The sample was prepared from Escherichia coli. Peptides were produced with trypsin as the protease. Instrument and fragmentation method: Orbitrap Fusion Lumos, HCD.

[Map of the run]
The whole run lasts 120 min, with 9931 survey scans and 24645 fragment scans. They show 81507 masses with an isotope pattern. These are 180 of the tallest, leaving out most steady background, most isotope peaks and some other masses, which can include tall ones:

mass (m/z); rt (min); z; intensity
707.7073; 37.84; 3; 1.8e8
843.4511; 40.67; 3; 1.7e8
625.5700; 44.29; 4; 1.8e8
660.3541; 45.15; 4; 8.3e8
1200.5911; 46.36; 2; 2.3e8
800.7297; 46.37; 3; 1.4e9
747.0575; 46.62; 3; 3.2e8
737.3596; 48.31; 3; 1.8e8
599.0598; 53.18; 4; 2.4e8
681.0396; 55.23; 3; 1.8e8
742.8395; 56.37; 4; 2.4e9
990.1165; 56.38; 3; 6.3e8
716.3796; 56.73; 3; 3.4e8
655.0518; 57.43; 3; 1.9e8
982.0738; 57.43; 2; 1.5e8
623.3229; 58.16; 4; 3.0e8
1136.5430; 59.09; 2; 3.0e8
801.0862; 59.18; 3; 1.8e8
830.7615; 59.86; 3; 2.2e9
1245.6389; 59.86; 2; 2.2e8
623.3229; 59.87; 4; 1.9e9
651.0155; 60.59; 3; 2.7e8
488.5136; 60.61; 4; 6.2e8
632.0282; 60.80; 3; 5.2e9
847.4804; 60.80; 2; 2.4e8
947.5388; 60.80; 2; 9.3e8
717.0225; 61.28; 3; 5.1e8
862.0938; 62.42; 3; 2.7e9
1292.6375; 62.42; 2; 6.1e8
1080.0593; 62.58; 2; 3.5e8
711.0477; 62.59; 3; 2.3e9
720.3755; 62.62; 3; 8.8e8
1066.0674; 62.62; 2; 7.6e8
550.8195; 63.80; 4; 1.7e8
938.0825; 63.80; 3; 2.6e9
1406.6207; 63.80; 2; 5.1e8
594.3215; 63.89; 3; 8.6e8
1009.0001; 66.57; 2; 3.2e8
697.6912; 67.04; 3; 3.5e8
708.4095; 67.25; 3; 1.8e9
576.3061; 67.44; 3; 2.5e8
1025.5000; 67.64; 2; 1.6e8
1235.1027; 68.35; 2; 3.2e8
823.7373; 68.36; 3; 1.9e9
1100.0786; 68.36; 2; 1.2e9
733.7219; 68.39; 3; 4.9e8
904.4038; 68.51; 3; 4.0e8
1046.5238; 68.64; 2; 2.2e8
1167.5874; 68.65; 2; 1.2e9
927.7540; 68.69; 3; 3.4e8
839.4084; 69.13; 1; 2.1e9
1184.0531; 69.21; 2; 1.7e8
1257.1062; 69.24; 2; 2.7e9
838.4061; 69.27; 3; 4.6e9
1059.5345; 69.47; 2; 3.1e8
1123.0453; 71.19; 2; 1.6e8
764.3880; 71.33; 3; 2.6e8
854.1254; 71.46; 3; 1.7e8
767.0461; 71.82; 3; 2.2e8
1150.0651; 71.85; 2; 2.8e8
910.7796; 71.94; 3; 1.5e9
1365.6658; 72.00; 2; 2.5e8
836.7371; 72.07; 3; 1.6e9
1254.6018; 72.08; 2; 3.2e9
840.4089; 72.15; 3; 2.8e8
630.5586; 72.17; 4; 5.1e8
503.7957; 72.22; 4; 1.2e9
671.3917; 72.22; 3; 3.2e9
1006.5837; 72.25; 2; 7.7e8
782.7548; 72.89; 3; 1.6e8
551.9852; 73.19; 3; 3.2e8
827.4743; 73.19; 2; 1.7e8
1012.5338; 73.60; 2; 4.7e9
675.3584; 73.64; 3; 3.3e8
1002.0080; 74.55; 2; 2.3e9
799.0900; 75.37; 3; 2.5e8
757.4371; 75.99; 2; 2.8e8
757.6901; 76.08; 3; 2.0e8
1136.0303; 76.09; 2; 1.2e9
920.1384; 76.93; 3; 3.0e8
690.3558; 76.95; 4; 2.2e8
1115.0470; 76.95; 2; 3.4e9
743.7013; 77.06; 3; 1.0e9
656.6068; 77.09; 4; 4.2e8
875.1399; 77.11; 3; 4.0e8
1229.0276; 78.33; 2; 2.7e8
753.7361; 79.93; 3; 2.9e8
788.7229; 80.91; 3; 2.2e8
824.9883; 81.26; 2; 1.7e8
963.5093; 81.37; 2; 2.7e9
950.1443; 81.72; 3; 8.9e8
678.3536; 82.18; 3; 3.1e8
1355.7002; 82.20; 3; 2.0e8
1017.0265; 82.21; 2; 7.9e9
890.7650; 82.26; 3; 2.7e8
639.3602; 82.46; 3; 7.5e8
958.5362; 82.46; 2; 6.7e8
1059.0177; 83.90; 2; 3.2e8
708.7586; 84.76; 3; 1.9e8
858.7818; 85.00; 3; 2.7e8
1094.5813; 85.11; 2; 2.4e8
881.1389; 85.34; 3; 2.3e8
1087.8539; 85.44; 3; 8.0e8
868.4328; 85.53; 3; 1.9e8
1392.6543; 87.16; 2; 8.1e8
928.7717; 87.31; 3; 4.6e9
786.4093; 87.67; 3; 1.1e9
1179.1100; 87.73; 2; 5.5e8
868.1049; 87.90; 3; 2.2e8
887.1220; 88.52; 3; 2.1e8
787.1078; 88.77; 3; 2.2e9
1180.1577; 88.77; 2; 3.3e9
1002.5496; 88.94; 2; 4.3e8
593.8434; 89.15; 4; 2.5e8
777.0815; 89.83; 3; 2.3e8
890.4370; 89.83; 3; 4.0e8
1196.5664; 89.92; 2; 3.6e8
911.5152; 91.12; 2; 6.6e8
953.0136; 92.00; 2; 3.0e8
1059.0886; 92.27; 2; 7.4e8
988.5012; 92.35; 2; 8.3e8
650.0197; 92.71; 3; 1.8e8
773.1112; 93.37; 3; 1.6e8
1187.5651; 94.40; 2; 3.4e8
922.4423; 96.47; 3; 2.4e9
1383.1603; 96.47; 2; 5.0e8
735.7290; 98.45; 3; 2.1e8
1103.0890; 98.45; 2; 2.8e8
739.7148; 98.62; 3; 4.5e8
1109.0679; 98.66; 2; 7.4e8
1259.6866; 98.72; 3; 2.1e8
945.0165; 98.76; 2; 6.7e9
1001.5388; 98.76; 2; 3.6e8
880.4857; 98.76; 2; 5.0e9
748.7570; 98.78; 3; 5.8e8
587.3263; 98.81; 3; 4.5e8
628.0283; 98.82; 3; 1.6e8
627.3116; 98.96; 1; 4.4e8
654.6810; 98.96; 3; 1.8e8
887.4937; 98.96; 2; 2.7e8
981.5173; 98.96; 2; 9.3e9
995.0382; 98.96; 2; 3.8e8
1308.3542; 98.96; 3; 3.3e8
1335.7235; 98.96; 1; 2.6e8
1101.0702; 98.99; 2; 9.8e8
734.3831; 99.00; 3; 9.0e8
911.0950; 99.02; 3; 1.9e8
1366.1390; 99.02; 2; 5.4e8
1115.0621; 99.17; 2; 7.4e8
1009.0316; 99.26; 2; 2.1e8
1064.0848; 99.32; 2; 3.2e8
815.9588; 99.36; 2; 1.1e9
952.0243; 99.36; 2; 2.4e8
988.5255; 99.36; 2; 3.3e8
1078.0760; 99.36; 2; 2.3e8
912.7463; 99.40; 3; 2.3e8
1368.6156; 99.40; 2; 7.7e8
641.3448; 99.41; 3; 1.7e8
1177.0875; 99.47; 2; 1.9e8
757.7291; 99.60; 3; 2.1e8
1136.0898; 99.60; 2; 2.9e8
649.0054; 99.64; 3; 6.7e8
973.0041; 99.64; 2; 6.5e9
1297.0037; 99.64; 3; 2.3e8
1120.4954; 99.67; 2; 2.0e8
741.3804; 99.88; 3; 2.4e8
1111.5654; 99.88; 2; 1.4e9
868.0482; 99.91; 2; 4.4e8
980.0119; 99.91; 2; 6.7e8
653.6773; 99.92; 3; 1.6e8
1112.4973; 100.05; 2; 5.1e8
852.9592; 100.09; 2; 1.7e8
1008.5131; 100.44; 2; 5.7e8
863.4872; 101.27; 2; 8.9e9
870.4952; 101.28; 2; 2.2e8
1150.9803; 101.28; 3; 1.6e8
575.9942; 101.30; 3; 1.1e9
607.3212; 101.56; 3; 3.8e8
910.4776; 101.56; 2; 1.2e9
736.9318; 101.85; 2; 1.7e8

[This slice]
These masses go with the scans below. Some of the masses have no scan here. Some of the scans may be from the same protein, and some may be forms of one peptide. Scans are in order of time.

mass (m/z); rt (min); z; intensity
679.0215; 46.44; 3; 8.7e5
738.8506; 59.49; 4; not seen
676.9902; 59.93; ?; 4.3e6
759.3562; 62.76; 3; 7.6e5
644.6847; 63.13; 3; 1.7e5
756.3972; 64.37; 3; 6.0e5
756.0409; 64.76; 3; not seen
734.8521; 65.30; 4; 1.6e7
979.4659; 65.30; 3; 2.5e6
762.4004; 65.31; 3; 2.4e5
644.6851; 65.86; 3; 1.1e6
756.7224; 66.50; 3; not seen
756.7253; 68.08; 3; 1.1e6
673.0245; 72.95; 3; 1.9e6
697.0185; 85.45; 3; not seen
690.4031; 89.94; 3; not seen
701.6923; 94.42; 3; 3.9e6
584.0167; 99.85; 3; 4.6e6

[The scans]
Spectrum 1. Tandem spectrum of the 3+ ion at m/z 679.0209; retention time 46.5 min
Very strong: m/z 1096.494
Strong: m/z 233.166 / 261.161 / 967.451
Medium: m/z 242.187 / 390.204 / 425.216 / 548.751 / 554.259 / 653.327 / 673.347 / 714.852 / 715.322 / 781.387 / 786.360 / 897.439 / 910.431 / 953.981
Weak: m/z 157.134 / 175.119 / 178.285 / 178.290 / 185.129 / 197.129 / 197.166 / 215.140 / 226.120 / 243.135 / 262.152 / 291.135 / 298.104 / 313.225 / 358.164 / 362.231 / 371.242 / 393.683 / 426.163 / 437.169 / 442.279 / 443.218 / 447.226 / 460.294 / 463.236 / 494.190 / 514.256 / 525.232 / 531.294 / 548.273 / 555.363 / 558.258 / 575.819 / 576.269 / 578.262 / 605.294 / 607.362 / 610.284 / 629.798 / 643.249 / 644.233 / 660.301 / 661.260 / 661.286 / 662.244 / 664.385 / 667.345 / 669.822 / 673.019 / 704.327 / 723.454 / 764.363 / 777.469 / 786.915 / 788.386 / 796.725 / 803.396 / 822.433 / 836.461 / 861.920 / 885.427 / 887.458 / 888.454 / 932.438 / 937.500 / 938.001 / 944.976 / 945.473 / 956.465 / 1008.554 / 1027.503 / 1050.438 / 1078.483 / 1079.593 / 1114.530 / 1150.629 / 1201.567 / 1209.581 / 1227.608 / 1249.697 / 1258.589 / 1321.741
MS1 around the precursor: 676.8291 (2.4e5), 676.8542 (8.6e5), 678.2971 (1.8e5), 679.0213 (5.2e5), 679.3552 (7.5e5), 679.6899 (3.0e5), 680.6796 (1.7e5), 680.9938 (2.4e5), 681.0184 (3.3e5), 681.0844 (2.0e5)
Likeliest peptide: KIAFFGLGSSAAVAHDAMNK (99%)
Matched peaks:
mz,ion
897.439,y18++
953.981,y19++
242.187,b2+
786.360,y7+
673.347,precursor-NH3+++
715.322,y6+
714.852,y15++
788.386,y16++
885.427,y8+
945.473,y19-NH3++
956.465,y9+
1150.629,b12+
1258.589,y13+
861.920,y17++
442.279,b4-H2O+
578.262,y5+
629.798,y13++
393.683,y7++
1114.530,y11+
673.019,precursor-H2O+++
822.433,b17++
786.915,b16++
1079.593,b11+
1027.503,y10+
463.236,y4+
944.976,b19++
460.294,b4+
777.469,b7+
575.819,b12++
358.164,y6++
1201.567,y12+
607.362,b5+
443.218,y8++
1249.697,b13+
664.385,b6+
531.294,b11-H2O++
313.225,b3+
514.256,y10++
1008.554,b10+

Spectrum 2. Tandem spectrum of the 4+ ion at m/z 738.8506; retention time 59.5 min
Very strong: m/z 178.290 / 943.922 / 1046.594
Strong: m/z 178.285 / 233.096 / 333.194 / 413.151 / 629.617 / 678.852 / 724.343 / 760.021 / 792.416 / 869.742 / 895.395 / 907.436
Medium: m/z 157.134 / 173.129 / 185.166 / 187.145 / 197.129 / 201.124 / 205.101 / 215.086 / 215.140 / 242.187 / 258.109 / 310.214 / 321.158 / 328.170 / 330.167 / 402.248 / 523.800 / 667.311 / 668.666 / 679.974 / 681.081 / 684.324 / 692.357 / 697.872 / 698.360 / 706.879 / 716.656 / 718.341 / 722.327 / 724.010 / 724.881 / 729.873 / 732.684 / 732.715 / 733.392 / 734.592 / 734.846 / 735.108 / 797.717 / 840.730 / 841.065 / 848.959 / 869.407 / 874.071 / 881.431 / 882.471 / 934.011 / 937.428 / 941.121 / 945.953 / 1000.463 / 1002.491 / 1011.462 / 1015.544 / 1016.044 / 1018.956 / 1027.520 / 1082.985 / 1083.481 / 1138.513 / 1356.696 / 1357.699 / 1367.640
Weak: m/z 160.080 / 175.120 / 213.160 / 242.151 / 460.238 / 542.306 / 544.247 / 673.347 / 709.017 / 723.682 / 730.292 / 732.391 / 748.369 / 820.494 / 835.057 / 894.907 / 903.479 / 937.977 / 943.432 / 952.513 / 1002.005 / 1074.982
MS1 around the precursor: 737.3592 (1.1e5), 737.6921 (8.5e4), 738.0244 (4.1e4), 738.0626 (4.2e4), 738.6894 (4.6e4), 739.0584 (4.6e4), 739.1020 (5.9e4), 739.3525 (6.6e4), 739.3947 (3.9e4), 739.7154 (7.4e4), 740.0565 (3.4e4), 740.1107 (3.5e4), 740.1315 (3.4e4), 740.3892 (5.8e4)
Likeliest peptide: MTISELLQYC(cam)M(ox)AKPGAEQSVHNDWK (99%)
Matched peaks:
mz,ion
869.742,y22+++
907.436,y23+++
760.021,y19+++
333.194,y2+
233.096,b2+
841.065,y21+++ M+1
1018.956,y17++
722.327,y18+++
734.846,precursor-NH3++++ M+1
1083.481,y18++ M+1
330.167,int(ISE)
941.121,y24+++
328.170,b3-H2O+
797.717,b21+++
874.071,b23+++
684.324,y12++
734.592,precursor-NH3++++
215.086,b2-H2O+
1082.985,y18++
937.428,y16++
840.730,y21+++
205.101,a2+
1367.640,y12+
258.109,int(GAE)
544.247,b5-H2O+
748.369,y13++

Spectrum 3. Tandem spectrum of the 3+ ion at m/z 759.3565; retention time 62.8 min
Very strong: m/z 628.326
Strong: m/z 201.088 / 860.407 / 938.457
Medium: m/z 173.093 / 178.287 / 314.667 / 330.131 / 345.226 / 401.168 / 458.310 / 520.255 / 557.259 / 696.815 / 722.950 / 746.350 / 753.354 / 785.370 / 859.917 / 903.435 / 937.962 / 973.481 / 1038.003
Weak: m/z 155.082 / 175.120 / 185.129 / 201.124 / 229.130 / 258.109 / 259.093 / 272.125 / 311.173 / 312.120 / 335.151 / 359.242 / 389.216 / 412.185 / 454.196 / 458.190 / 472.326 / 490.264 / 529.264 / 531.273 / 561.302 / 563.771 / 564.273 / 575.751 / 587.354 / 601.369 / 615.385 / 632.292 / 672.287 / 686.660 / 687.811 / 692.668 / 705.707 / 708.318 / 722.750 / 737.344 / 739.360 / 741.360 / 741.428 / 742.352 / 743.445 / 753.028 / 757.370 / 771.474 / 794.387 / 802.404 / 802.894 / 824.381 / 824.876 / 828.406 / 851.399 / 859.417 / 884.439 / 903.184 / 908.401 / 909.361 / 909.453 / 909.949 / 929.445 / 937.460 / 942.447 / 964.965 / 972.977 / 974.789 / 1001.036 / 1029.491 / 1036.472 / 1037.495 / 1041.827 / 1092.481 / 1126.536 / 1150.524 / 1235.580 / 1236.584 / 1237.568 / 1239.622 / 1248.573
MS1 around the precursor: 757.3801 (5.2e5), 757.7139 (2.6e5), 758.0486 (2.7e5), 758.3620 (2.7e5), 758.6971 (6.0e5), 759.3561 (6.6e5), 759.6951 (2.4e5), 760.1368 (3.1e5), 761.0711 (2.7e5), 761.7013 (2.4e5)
Likeliest peptide: AEEAGVDLVEISPNAEPPVC(cam)R with an aluminium ion in place of three protons (+23.958 Da); the site is not settled (90%)
Matched peaks:
mz,ion
628.326,y5+
201.088,b2+
860.407,y15++
938.457,y17++
330.131,b3+
314.667,y5++
173.093,a2+
696.815,y12++
520.255,y9++
753.354,precursor-H2O+++
746.350,y13++
401.168,b4+
557.259,b6+
785.370,b8+
802.894,y14++
175.120,y1+
828.406,y7+
851.399,y15-H2O++
1029.491,y19-H2O++
929.445,y17-H2O++
757.370,y6+
884.439,b9+
1126.536,y10+
458.190,b5+
564.273,y10++ M+1
687.811,y12-H2O++
672.287,b7+
563.771,y10++
529.264,a6+
531.273,y4+
964.965,y18-H2O++
312.120,b3-H2O+
739.360,y6-H2O+
1150.524,b11+
258.109,int(EAG)
1237.568,b12+
942.447,y8+
1239.622,y11+
737.344,y13-H2O++
335.151,y2+
412.185,int(PNAE)
272.125,int(GVD)
259.093,int(EE)
201.124,int(IS)

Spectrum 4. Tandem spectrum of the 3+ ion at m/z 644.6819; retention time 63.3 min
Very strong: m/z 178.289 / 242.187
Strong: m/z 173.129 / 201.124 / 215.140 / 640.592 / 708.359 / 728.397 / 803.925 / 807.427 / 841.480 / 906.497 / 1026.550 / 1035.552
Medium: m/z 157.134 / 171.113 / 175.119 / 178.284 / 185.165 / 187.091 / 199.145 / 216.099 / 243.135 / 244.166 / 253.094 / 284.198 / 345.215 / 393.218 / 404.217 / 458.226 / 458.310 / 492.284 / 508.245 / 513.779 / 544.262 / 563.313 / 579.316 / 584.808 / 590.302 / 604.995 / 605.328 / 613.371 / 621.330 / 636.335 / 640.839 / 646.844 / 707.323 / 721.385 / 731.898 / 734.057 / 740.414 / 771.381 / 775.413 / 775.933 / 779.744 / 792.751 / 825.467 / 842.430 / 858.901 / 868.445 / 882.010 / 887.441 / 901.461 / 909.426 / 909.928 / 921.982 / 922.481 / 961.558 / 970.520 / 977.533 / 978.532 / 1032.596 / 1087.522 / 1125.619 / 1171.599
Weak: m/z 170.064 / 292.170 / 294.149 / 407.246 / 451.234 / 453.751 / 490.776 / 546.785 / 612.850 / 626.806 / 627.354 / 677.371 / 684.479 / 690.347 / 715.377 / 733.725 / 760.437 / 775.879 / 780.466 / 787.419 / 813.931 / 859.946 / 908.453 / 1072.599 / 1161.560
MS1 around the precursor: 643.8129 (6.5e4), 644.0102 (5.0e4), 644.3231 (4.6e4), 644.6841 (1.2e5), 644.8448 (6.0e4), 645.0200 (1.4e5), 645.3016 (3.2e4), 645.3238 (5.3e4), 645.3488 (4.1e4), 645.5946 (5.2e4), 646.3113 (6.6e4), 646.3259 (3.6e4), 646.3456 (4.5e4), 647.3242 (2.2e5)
Likeliest peptide: VKDDLQE(me)LAVVESFPTK (75%); else VK(me)DDLQELAVVESFPTK (5%)
The peaks do not settle the modification site.
Matched peaks, assuming the first:
mz,ion
807.427,y7+
708.359,y6+
906.497,y8+
1026.550,b9+
345.215,y3+
492.284,y4+
579.316,y5+
513.779,b9++
978.532,y9+ M+1
1125.619,b10+
977.533,y9+
842.430,b7+
563.313,b10++
404.217,y7++
284.198,int(LAV)
458.226,b4+
1072.599,y10-H2O+
677.371,b12++
690.347,y6-H2O+
612.850,b11++
453.751,y8++

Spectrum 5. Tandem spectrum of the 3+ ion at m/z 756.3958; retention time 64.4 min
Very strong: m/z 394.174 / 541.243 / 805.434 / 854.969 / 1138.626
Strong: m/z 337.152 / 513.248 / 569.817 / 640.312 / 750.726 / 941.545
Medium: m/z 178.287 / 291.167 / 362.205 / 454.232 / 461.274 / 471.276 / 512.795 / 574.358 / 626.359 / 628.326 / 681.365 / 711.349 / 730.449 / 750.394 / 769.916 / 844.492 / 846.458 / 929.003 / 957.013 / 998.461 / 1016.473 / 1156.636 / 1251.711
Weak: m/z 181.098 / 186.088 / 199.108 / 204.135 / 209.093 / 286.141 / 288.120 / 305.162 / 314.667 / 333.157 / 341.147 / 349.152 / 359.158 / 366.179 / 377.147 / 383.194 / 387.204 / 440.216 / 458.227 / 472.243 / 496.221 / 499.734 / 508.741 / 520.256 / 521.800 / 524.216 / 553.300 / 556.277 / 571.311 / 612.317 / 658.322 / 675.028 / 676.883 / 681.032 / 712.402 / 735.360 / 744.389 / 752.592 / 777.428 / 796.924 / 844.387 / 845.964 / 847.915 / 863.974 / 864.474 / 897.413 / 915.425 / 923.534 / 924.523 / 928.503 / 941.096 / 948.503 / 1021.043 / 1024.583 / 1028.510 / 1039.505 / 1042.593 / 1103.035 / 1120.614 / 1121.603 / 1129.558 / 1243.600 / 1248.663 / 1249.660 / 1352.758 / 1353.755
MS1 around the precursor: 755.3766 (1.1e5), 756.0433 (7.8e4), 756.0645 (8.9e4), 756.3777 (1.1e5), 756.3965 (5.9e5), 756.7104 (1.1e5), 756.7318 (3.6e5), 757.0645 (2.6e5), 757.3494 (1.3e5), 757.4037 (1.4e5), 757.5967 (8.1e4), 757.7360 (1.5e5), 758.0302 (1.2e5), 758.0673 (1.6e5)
Likeliest peptide: EPQGFVADATINT(-h2o)PNGVLVASGK (85%)
Matched peaks:
mz,ion
541.243,b5-H2O+
1138.626,y12+
854.969,y18++
394.174,b4-H2O+
805.434,y17++
337.152,b3-H2O+
750.726,precursor-NH3+++
941.545,y10+
640.312,b6-H2O+
569.817,y12++
362.205,y4+
512.795,y11++
957.013,y20++
750.394,precursor-H2O+++
769.916,y16++
1251.711,y13+
291.167,y3+
574.358,y6+
998.461,b10-H2O+
846.458,y18-NH3++
844.492,y9+
1016.473,b10+
461.274,y5+
711.349,b7-H2O+
471.276,y10++
730.449,y8+
626.359,y13++
1024.583,y11+
359.158,int(ADAT)
712.402,y15++
204.135,y2+
209.093,b2-H2O+
681.032,y21+++
796.924,y17-NH3++
676.883,y14++
333.157,int(QGF)
1353.755,y14+ M+1
1352.758,y14+
1021.043,y21++
658.322,b6+
186.088,int(QG)
845.964,y18-H2O++
915.425,b9+
181.098,int(T(-h2o)P)
1121.603,y12-NH3+
288.120,int(DAT)
844.387,b8+
923.534,y10-H2O+
928.503,y19++
948.503,y20-NH3++
1129.558,b11+
286.141,int(VAD)
1243.600,b12+
924.523,y10-NH3+
199.108,a2+
1120.614,y12-H2O+
897.413,b9-H2O+

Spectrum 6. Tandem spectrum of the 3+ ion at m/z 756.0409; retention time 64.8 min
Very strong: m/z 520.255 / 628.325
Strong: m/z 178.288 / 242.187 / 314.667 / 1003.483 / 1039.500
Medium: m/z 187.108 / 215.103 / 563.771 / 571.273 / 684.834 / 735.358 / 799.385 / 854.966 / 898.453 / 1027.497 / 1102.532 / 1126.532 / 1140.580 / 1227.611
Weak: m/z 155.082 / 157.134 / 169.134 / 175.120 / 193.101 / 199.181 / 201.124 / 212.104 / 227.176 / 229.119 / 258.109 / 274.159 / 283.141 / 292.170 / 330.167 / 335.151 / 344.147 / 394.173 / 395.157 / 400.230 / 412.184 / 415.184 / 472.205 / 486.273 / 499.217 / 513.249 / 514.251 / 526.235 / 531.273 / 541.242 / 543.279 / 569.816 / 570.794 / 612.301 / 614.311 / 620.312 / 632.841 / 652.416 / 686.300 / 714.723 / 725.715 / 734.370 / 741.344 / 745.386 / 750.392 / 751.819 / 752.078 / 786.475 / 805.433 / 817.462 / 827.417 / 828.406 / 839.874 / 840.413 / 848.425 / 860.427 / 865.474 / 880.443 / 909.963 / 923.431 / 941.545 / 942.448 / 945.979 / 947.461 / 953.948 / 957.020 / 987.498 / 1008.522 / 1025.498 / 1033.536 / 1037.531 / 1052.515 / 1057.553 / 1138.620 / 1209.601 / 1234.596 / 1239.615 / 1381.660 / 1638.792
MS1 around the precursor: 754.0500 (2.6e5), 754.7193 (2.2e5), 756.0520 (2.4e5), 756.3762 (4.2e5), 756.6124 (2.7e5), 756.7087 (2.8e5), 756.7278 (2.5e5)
Against scan 3, the neutral mass is about 9.95 Da lighter. Recurring here: scan 3's y5+, y5++, y7+, y8+, y9++, y10+, y10++ and y11+. Moved by the same mass: scan 3's b11+ to 1140.580, b12+ to 1227.611.
Likeliest peptide: AE(me)EAGVDLVEISPNAEPPVC(cam)R (85%)
Matched peaks:
mz,ion
628.325,y5+
520.255,y9++
1039.500,y9+
314.667,y5++
898.453,b9+
1126.532,y10+
563.771,y10++
1140.580,b11+
1027.497,b10+
684.834,y12++
1227.611,b12+
799.385,b8+
215.103,b2+
187.108,a2+
571.273,b6+
942.448,y8+
828.406,y7+
412.184,int(PNAE)
344.147,b3+
531.273,y4+
283.141,int(PNA)
212.104,int(PN)
415.184,b4+
1638.792,b16+
175.120,y1+
1239.615,y11+
734.370,y13++
880.443,b9-H2O+
201.124,int(IS)
848.425,y15++
472.205,b5+
229.119,int(DL)
1209.601,b12-H2O+
686.300,b7+
335.151,y2+
543.279,a6+
330.167,int(EIS)
258.109,int(EAG)
620.312,y11++

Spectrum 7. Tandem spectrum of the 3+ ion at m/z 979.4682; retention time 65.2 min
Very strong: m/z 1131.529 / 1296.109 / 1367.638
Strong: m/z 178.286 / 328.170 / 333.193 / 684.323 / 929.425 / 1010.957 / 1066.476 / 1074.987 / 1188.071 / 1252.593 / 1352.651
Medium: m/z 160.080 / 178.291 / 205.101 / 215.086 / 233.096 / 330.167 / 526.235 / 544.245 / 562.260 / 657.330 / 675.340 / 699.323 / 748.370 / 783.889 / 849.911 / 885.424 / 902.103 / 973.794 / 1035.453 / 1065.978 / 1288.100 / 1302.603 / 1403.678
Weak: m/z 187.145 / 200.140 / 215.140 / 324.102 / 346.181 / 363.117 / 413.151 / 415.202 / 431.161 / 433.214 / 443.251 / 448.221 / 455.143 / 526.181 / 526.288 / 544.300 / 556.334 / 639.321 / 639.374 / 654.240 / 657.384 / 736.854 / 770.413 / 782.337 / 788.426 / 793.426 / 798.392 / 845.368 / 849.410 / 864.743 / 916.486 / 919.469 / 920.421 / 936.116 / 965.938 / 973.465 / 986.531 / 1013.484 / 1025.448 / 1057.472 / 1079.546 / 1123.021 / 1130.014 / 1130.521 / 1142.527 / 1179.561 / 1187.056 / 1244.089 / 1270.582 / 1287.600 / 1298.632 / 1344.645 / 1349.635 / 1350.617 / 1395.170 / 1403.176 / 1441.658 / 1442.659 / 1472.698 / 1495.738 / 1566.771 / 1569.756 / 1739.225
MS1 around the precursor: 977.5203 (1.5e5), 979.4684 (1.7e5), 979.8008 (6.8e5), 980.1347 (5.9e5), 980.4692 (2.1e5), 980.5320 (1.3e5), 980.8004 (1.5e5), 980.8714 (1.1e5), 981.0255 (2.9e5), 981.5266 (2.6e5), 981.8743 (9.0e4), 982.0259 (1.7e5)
Compared with scan 2, this peptide measures about 15.99 Da lighter. Recurring here: scan 2's b2+, y2+, y12+, y12++ and y13++. Moved by the same mass, divided by the ion's charge: scan 2's y16++ to 929.425, y17++ to 1010.957, y18++ to 1074.987, y23+++ to 902.103.
Likeliest peptide: MTISELLQYC(cam)MAKPGAEQSVHNDWK (99%)
Matched peaks:
mz,ion
1367.638,y12+
1131.529,y19++
1296.109,y22++
1188.071,b21++
1010.957,y17++
1074.987,y18++
333.193,y2+
684.323,y12++
1352.651,y23++
328.170,b3-H2O+
929.425,y16++
1252.593,y21++
1066.476,y18-NH3++
1302.603,b23++
233.096,b2+
973.794,precursor-NH3+++
215.086,b2-H2O+
748.370,y13++
544.245,b5-H2O+
205.101,a2+
699.323,y5+
330.167,int(ISE)
1288.100,y22-NH3++ M+1
562.260,b5+
657.330,b6-H2O+
1403.678,y24++ M+1
902.103,y23+++
783.889,y14++
675.340,b6+
1065.978,y18-H2O++
849.911,y15++ M+1
885.424,y7+
770.413,b7-H2O+
788.426,b7+
1442.659,b12+ M+1
849.410,y15++
1123.021,y19-NH3++
1566.771,y14+
1287.600,y22-NH3++
916.486,b8+
443.251,int(ISEL)
1270.582,y11+
1441.658,b12+
1142.527,y9+
346.181,b3+
455.143,int(YC(cam)M)
920.421,y16-H2O++
433.214,b4+
363.117,int(C(cam)MA)
1079.546,b9+
1495.738,y13+
1350.617,y12-NH3+
1013.484,y8+
1179.561,b21-NH3++
1403.176,y24++
1349.635,y12-H2O+
1244.089,y21-NH3++
448.221,y3+
798.392,y6+
1569.756,b13+
973.465,precursor-H2O+++
415.202,b4-H2O+
324.102,int(YC(cam))
526.181,int(YC(cam)MA)
200.140,int(AK)
215.140,int(TI)
187.145,int(TI-CO)

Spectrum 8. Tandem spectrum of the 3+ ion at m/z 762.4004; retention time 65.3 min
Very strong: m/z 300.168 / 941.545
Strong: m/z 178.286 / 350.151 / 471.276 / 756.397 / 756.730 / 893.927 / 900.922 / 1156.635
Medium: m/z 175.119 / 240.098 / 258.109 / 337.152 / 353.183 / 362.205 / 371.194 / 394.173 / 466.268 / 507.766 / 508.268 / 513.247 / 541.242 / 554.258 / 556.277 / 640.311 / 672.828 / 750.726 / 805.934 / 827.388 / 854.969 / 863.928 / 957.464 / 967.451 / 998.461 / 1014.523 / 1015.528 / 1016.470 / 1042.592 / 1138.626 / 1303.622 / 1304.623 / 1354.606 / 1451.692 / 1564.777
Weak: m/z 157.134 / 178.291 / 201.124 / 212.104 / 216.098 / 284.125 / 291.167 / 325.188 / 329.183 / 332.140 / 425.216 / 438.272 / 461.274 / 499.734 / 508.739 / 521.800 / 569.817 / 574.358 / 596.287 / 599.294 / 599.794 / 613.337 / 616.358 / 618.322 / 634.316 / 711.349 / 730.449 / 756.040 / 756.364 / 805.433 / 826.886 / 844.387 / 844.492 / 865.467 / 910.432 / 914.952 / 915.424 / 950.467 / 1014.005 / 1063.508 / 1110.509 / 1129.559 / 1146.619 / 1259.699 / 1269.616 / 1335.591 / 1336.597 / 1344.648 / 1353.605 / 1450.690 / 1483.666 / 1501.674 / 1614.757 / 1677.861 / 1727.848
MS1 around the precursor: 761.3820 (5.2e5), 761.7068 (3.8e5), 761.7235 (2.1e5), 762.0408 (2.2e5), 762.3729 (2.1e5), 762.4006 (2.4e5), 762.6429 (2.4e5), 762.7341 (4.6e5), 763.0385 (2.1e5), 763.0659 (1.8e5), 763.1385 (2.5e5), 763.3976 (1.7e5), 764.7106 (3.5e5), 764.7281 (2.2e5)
Against scan 5, the neutral mass is about 18.01 Da heavier. Recurring here: that scan's y3+, y4+, y5+, y6+, y8+, y9+, y10+ and y10++. Moved by the same mass, divided by the ion's charge: scan 5's y11+ to 1042.592, y11++ to 521.800, y12+ to 1156.635.
Likeliest peptide: EPQGFVADATINTPNGVLVASGK (98%)
Matched peaks:
mz,ion
941.545,y10+
756.730,precursor-NH3+++
471.276,y10++
756.397,precursor-H2O+++
1156.635,y12+
541.242,b5-H2O+
258.109,int(ADA)
998.461,b10-H2O+
1016.470,b10+
640.311,b6-H2O+
362.205,y4+
394.173,b4-H2O+
854.969,y18-H2O++
337.152,b3-H2O+
1138.626,y12-H2O+
1042.592,y11+
805.934,y17-H2O++ M+1
521.800,y11++
805.433,y17-H2O++
1344.648,b13+
291.167,y3+
574.358,y6+
844.492,y9+
216.098,int(ASG)
844.387,b8+
569.817,y12-H2O++
1129.559,b11+
711.349,b7-H2O+
915.424,b9+
730.449,y8+
461.274,y5+
329.183,int(TIN)

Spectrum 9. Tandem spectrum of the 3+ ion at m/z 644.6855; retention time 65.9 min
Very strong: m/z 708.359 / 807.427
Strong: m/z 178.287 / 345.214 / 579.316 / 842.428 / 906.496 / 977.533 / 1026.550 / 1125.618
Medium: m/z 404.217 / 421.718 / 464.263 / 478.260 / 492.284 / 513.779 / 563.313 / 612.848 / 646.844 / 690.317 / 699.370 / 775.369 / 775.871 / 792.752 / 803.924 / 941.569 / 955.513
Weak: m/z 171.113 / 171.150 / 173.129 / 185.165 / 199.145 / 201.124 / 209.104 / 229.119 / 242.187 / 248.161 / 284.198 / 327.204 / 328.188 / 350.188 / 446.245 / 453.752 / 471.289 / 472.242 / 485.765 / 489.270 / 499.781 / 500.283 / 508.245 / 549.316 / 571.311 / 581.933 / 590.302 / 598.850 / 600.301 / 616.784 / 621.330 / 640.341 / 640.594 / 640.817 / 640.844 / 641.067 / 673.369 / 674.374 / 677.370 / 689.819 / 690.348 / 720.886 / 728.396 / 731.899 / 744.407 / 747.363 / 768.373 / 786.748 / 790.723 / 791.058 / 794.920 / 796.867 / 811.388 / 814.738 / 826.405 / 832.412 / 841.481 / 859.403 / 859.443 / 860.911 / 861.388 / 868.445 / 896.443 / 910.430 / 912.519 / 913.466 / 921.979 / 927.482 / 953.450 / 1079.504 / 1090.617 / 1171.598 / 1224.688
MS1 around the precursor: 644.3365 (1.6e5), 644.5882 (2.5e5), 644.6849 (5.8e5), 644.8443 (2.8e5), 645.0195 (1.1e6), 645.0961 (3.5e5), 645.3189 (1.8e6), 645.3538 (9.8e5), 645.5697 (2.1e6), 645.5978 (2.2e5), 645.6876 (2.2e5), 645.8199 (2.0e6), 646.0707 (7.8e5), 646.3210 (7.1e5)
Likeliest peptide: VKDDLQE(me)LAVVESFPTK (90%)
Matched peaks:
mz,ion
807.427,y7+
708.359,y6+
906.496,y8+
977.533,y9+
1026.550,b9+
842.428,b7+
345.214,y3+
579.316,y5+
1125.618,b10+
513.779,b9++
492.284,y4+
404.217,y7++
955.513,b8+
699.370,b6+
563.313,b10++
478.260,b8++
421.718,b7++
612.848,b11++
677.370,b12++
453.752,y8++
201.124,int(DL-CO)
720.886,b13++
229.119,int(DL)
1090.617,y10+
489.270,y9++
472.242,int(KDDL)
571.311,b5+
199.145,int(VV)
171.113,int(AV)
690.348,y6-H2O+
284.198,int(LAV)
171.150,int(VV-CO)
327.204,y3-H2O+
248.161,y2+
350.188,b6++
328.188,y3-NH3+
1224.688,b11+

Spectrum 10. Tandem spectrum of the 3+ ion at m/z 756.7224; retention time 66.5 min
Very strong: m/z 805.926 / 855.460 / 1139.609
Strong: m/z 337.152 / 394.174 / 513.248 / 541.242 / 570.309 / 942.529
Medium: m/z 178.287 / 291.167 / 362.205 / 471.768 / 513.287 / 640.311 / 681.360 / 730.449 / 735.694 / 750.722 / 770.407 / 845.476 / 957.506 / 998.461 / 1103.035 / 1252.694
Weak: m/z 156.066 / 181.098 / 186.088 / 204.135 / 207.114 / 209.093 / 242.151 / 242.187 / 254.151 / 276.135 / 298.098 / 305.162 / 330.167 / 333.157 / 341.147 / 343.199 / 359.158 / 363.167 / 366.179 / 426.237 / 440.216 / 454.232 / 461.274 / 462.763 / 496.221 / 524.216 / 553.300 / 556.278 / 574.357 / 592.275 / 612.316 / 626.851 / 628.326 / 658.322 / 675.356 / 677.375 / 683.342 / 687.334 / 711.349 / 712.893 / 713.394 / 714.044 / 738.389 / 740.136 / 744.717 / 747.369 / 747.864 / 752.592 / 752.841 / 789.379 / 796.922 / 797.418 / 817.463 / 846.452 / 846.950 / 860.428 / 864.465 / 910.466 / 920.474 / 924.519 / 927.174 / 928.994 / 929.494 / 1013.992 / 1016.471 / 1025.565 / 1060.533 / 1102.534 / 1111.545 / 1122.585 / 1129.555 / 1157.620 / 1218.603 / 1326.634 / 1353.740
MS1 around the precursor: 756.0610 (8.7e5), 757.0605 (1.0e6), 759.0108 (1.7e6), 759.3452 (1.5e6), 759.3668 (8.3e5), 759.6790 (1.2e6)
Relative to scan 8, this peptide measures about 17.03 Da lighter. The peaks in common include that scan's b10+, b11+, y3+, y4+, y5+, y6+ and y8+. Moved by the same mass, divided by the ion's charge: that scan's y10+ to 924.519, y10++ to 462.763, y11+ to 1025.565, y11++ to 513.287, y12+ to 1139.609.
Likeliest peptide: EPQGFVADATINTPN(-nh3)GVLVASGK (75%)
Matched peaks:
mz,ion
855.460,y18++
805.926,y17++
1139.609,y12+
541.242,b5-H2O+
394.174,b4-H2O+
337.152,b3-H2O+
570.309,y12++
640.311,b6-H2O+
750.722,precursor-H2O+++
770.407,y16++
362.205,y4+
681.360,y21+++
513.287,y11++
957.506,y20++
730.449,y8+
1252.694,y13+
291.167,y3+
998.461,b10-H2O+
677.375,y14++
626.851,y13++
574.357,y6+
929.494,y19++ M+1
713.394,y15++ M+1
1016.471,b10+
209.093,b2-H2O+
204.135,y2+
461.274,y5+
924.519,y10+
711.349,b7-H2O+
1353.740,y14+
712.893,y15++
359.158,int(ADAT)
928.994,y19++
846.950,y18-NH3++
1122.585,y12-NH3+
658.322,b6+
1129.555,b11+
1025.565,y11+
920.474,y19-NH3++
797.418,y17-NH3++
186.088,int(QG)
1111.545,b11-H2O+
333.157,int(QGF)
796.922,y17-H2O++
1326.634,b13-H2O+
462.763,y10++
846.452,y18-H2O++
426.237,int(INTP)

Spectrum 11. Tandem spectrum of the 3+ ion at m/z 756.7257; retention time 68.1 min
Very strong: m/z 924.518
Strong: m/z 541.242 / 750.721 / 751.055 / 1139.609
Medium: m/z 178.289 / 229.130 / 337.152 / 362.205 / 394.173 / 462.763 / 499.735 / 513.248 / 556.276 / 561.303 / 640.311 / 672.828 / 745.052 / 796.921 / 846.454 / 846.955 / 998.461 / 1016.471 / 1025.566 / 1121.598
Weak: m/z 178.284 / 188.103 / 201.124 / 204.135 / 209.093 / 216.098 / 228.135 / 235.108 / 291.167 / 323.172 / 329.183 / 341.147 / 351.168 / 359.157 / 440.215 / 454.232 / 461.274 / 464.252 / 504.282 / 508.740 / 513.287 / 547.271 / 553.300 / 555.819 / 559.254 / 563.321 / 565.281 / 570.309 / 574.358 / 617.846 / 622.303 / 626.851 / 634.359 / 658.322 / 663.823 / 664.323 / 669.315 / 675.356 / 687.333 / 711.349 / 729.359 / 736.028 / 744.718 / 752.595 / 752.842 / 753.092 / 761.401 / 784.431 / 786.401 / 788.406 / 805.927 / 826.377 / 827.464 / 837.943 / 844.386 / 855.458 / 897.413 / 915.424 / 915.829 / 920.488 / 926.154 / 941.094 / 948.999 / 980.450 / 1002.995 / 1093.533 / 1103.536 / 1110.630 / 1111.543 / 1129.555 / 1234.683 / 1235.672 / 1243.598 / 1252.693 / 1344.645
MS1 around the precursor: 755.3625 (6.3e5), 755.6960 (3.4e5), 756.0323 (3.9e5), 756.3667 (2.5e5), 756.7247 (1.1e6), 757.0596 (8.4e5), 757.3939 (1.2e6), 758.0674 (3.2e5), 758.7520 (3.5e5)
Compared with scan 8, the neutral mass is about 17.02 Da lighter. The peaks in common include that scan's b9+, b10+, b11+, b13+, y3+, y4+, y5+ and y6+. Shifted by that mass, divided by the ion's charge: that scan's y9+ to 827.464, y10+ to 924.518, y10++ to 462.763, y11+ to 1025.566, y11++ to 513.287.
Likeliest peptide: EPQGFVADATINTPN(-nh3)GVLVASGK (70%)
Matched peaks:
mz,ion
924.518,y10+
751.055,precursor-NH3+++
1139.609,y12+
750.721,precursor-H2O+++
541.242,b5-H2O+
998.461,b10-H2O+
1016.471,b10+
1025.566,y11+
846.955,y18-NH3++
394.173,b4-H2O+
1121.598,y12-H2O+
337.152,b3-H2O+
846.454,y18-H2O++
640.311,b6-H2O+
796.921,y17-H2O++
462.763,y10++
362.205,y4+
561.303,y12-H2O++
915.424,b9+
513.287,y11++
1129.555,b11+
574.358,y6+
216.098,int(NT)
948.999,y20-NH3++
228.135,int(IN)
291.167,y3+
1111.543,b11-H2O+
570.309,y12++
729.359,b7+
464.252,int(PN(-nh3)GVL)
461.274,y5+
658.322,b6+
711.349,b7-H2O+
1243.598,b12+
844.386,b8+
351.168,int(PN(-nh3)GV)
329.183,int(TIN)
559.254,b5+
1252.693,y13+
188.103,int(NT-CO)
855.458,y18++
1235.672,y13-NH3+
626.851,y13++
920.488,y19-NH3++
1344.645,b13+
359.157,int(ADAT)
617.846,y13-H2O++
826.377,b8-H2O+
761.401,y16-H2O++
504.282,y11-H2O++
209.093,b2-H2O+
563.321,int(PN(-nh3)GVLV)
1234.683,y13-H2O+
204.135,y2+
897.413,b9-H2O+
827.464,y9+
805.927,y17++

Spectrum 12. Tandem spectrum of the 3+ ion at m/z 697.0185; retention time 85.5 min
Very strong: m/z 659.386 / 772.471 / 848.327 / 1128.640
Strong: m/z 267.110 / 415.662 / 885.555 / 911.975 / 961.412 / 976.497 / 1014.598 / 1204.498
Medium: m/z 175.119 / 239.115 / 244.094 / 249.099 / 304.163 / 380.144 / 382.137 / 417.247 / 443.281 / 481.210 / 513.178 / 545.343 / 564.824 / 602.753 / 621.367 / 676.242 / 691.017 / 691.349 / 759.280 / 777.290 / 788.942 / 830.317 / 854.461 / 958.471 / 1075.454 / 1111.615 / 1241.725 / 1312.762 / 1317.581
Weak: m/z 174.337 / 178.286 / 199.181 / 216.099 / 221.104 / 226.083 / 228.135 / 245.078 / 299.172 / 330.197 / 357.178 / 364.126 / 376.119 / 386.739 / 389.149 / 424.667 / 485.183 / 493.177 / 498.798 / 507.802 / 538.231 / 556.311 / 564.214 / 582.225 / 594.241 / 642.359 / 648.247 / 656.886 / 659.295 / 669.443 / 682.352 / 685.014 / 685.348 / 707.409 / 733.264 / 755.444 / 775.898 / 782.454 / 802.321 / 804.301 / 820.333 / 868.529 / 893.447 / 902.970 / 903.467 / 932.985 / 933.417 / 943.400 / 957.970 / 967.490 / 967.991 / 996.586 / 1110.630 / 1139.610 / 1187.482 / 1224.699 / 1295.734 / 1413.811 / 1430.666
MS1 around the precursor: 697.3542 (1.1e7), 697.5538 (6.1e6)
Likeliest peptide: HEDMYTAINELINKLER (99%)
Matched peaks:
mz,ion
848.327,b7+
1128.640,y9+
772.471,y6+
659.386,y5+
885.555,y7+
911.975,y15++
267.110,b2+
961.412,b8+
976.497,y16++
1014.598,y8+
1204.498,b10+
415.662,b7-H2O++
830.317,b7-H2O+
602.753,b10++
759.280,b6-H2O+
691.349,precursor-NH3+++
564.824,y9++
777.290,b6+
676.242,b5+
175.119,y1+
1111.615,y9-NH3+
417.247,y3+
239.115,a2+
1241.725,y10+
621.367,y10++
513.178,b4+
244.094,int(NE)
443.281,y7++
1317.581,b11+
380.144,b6-H2O++
1075.454,b9+
545.343,y4+
854.461,y14++
382.137,b3+
788.942,y13++
691.017,precursor-H2O+++
1312.762,y11+
249.099,b2-H2O+
481.210,b8++
304.163,y2+
958.471,b16++ M+1
707.409,y12++
357.178,int(INE)
386.739,y6++
656.886,y11++
1413.811,y12+
424.667,b7++
642.359,y5-NH3+
228.135,int(IN)
389.149,b6++
967.991,y16-NH3++
330.197,y5++
538.231,b9++
226.083,int(NE-H2O)
957.970,b16++
648.247,a5+
364.126,b3-H2O+
556.311,y9-NH3++
755.444,y6-NH3+
996.586,y8-H2O+
507.802,y8++
820.333,a7+
903.467,y15-NH3++
1430.666,b12+
868.529,y7-NH3+
1224.699,y10-NH3+
498.798,y8-H2O++
1110.630,y9-H2O+
933.417,a8+
943.400,b8-H2O+
967.490,y16-H2O++
216.099,int(NE-CO)
659.295,b11++
376.119,int(EDM)
902.970,y15-H2O++
594.241,b10-NH3++
245.078,int(ED)
485.183,a4+
1187.482,b10-NH3+
893.447,b15++
1295.734,y11-NH3+
299.172,int(AIN)

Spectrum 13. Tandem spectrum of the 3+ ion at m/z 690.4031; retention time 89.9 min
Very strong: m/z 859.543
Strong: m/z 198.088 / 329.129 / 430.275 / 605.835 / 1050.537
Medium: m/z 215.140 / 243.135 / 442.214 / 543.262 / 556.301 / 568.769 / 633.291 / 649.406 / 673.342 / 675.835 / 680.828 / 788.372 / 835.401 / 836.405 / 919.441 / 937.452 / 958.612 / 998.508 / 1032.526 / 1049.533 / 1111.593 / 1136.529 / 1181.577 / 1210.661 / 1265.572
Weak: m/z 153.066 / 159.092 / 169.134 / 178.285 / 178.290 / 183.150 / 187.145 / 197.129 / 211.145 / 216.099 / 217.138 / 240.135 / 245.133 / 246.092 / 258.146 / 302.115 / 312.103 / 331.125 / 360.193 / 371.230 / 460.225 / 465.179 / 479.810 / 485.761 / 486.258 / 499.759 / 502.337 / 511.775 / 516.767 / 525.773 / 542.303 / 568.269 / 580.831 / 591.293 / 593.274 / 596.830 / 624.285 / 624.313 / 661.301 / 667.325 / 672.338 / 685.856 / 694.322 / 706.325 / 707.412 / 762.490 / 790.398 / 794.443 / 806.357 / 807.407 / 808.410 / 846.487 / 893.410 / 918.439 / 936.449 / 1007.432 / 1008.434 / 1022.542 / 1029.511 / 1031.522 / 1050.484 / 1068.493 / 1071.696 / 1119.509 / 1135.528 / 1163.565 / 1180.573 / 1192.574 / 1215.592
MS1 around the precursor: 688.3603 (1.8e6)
Likeliest peptide: YRQPQDPLLVPLFTLIR (99%)
Matched peaks:
mz,ion
859.543,y7+
605.835,b10++
430.275,y7++
556.301,b9++
1210.661,b10+
1111.593,b9+
958.612,y8+
998.508,b8+
788.372,b6+
673.342,b5+
649.406,y5+
499.759,b8++
1071.696,y9+
479.810,y8++
762.490,y6+
596.830,b10-H2O++
502.337,y4+

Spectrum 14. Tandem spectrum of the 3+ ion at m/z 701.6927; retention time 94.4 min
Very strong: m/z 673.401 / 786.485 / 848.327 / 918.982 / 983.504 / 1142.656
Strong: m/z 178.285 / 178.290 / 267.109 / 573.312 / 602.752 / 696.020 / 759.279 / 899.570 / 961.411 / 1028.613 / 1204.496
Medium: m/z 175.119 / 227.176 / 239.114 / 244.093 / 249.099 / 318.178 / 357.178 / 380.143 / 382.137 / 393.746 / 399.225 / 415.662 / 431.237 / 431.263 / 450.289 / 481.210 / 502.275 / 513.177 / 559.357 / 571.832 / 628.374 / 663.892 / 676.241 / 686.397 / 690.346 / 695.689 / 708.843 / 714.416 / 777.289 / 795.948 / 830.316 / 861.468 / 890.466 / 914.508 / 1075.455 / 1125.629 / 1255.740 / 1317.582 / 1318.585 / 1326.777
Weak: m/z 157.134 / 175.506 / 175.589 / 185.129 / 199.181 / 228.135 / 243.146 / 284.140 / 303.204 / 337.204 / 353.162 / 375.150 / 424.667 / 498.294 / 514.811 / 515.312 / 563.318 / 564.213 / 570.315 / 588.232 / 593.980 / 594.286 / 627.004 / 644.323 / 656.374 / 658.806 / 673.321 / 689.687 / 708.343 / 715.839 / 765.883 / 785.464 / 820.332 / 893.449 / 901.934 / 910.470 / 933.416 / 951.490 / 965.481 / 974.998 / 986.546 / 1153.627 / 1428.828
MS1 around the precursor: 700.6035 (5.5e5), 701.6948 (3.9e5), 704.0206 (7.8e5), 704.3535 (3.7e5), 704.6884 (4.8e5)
Compared with scan 12, the neutral mass is about 14.02 Da heavier. Shared peaks include scan 12's b8+, b8++, b9+, b10+, b10++, b11+, b15++ and y1+. Shifted by that mass, divided by the ion's charge: scan 12's y2+ to 318.178, y3+ to 431.263, y4+ to 559.357, y5+ to 673.401, y5++ to 337.204.
Likeliest peptide: HEDMYTAINELINKLE(me)R (90%)
Matched peaks:
mz,ion
786.485,y6+
848.327,b7+
1142.656,y9+
673.401,y5+
918.982,y15++
983.504,y16++
267.109,b2+
961.411,b8+
899.570,y7+
696.020,precursor-NH3+++
1204.496,b10+
1028.613,y8+
602.752,b10++
759.279,b6-H2O+
415.662,b7-H2O++
571.832,y9++
431.263,y3+
676.241,b5+
777.289,b6+
244.093,int(NE)
861.468,y14++
663.892,y11++
450.289,y7++
380.143,b6-H2O++
1125.629,y9-NH3+
1075.455,b9+
1255.740,y10+
382.137,b3+
795.948,y13++
318.178,y2+
1318.585,b11+ M+1
830.316,b7-H2O+
393.746,y6++
1317.582,b11+
513.177,b4+
714.416,y12++
628.374,y10++
249.099,b2-H2O+
559.357,y4+
695.689,precursor-H2O+++
239.114,a2+
1326.777,y11+
481.210,b8++
227.176,int(LI)
175.119,y1+
357.178,int(INE)
515.312,y8++ M+1
974.998,y16-NH3++
337.204,y5++
514.811,y8++
199.181,int(LI-CO)
424.667,b7++
893.449,b15++
563.318,y9-NH3++
910.470,y15-NH3++
228.135,int(IN)
715.839,b12++
933.416,a8+
185.129,int(AI)
820.332,a7+
157.134,int(AI-CO)
656.374,y5-NH3+
243.146,int(NK)

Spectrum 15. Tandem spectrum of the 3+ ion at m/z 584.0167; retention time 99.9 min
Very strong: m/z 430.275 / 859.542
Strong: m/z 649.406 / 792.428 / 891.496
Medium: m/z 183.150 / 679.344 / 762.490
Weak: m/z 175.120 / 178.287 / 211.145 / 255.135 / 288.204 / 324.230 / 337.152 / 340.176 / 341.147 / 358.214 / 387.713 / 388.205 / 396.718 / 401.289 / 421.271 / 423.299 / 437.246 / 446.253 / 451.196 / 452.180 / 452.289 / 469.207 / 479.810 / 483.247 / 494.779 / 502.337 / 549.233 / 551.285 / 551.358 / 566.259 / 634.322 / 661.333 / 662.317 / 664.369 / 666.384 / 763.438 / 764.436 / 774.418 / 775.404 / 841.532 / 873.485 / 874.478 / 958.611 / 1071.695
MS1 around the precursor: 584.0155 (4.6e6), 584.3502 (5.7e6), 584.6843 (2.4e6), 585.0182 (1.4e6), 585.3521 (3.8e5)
Relative to scan 13, this peptide measures about 319.16 Da lighter. Shared peaks include that scan's y4+, y5+, y6+, y7+, y7++, y8+, y8++ and y9+. Shifted by that mass: scan 13's b6+ to 469.207 (b4+ here), b8+ to 679.344 (b6+ here), b9+ to 792.428 (b7+ here), b10+ to 891.496 (b8+ here).
Likeliest peptide: QPQDPLLVPLFTLIR (99%)
Matched peaks:
mz,ion
859.542,y7+
430.275,y7++
792.428,b7+
891.496,b8+
649.406,y5+
679.344,b6+
762.490,y6+
183.150,int(PL-CO)
211.145,int(PL)
774.418,b7-H2O+
502.337,y4+
662.317,b6-NH3+
549.233,b5-NH3+
479.810,y8++
873.485,b8-H2O+
661.333,b6-H2O+
958.611,y8+
452.180,b4-NH3+
775.404,b7-NH3+
566.259,b5+
874.478,b8-NH3+
341.147,int(PQD)
401.289,y3+
469.207,b4+
421.271,y7-H2O++
451.196,b4-H2O+
324.230,int(PLL)
358.214,int(PLF)
175.120,y1+
288.204,y2+
664.369,int(PQDPLL)
764.436,a7+
337.152,b3-NH3+
423.299,int(PLLV)
1071.695,y9+
841.532,y7-H2O+
551.285,int(PQDPL)

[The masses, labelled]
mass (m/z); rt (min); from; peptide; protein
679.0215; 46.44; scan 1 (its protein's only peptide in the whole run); KIAFFGLGSSAAVAHDAMNK; hexR (rests on one peptide)
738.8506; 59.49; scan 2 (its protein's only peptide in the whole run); MTISELLQYC(cam)M(ox)AKPGAEQSVHNDWK; yjbR (rests on one peptide)
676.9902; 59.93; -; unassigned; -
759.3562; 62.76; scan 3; AEEAGVDLVEISPNAEPPVC(cam)R with an aluminium ion in place of three protons (+23.958 Da); the site is not settled; infC
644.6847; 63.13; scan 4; VKDDLQE(me)LAVVESFPTK (site uncertain); infC
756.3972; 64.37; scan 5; EPQGFVADATINT(-h2o)PNGVLVASGK; yfiA
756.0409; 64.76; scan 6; AE(me)EAGVDLVEISPNAEPPVC(cam)R; infC
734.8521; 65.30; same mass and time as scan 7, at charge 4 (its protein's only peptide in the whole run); MTISELLQYC(cam)MAKPGAEQSVHNDWK; yjbR (rests on one peptide)
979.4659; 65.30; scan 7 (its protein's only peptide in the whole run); MTISELLQYC(cam)MAKPGAEQSVHNDWK; yjbR (rests on one peptide)
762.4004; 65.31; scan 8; EPQGFVADATINTPNGVLVASGK; yfiA
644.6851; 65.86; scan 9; VKDDLQE(me)LAVVESFPTK; infC
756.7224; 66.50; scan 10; EPQGFVADATINTPN(-nh3)GVLVASGK (uncertain); yfiA, if the peptide is right
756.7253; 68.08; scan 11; EPQGFVADATINTPN(-nh3)GVLVASGK (uncertain); yfiA, if the peptide is right
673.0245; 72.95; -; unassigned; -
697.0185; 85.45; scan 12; HEDMYTAINELINKLER; yfiA
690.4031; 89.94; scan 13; YRQPQDPLLVPLFTLIR; ycdY
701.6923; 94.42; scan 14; HEDMYTAINELINKLE(me)R; yfiA
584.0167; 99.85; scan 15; QPQDPLLVPLFTLIR; ycdY

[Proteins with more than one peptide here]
- Scans 3, 4, 6 and 9: 2 peptides of Translation initiation factor IF-3 (infC, P0A709). These scans cover residues 46-66 and 148-164 of its 180 residues.
- Scans 5, 8, 12 and 14: 2 peptides of Ribosome-associated factor Y (yfiA, P0AD51). These scans cover residues 44-83 of its 113 residues. Scans 10 and 11 may belong here too.
- Scans 13 and 15: 2 peptides of Chaperone protein YcdY (ycdY, P75915). These scans cover residues 16-32 of its 184 residues.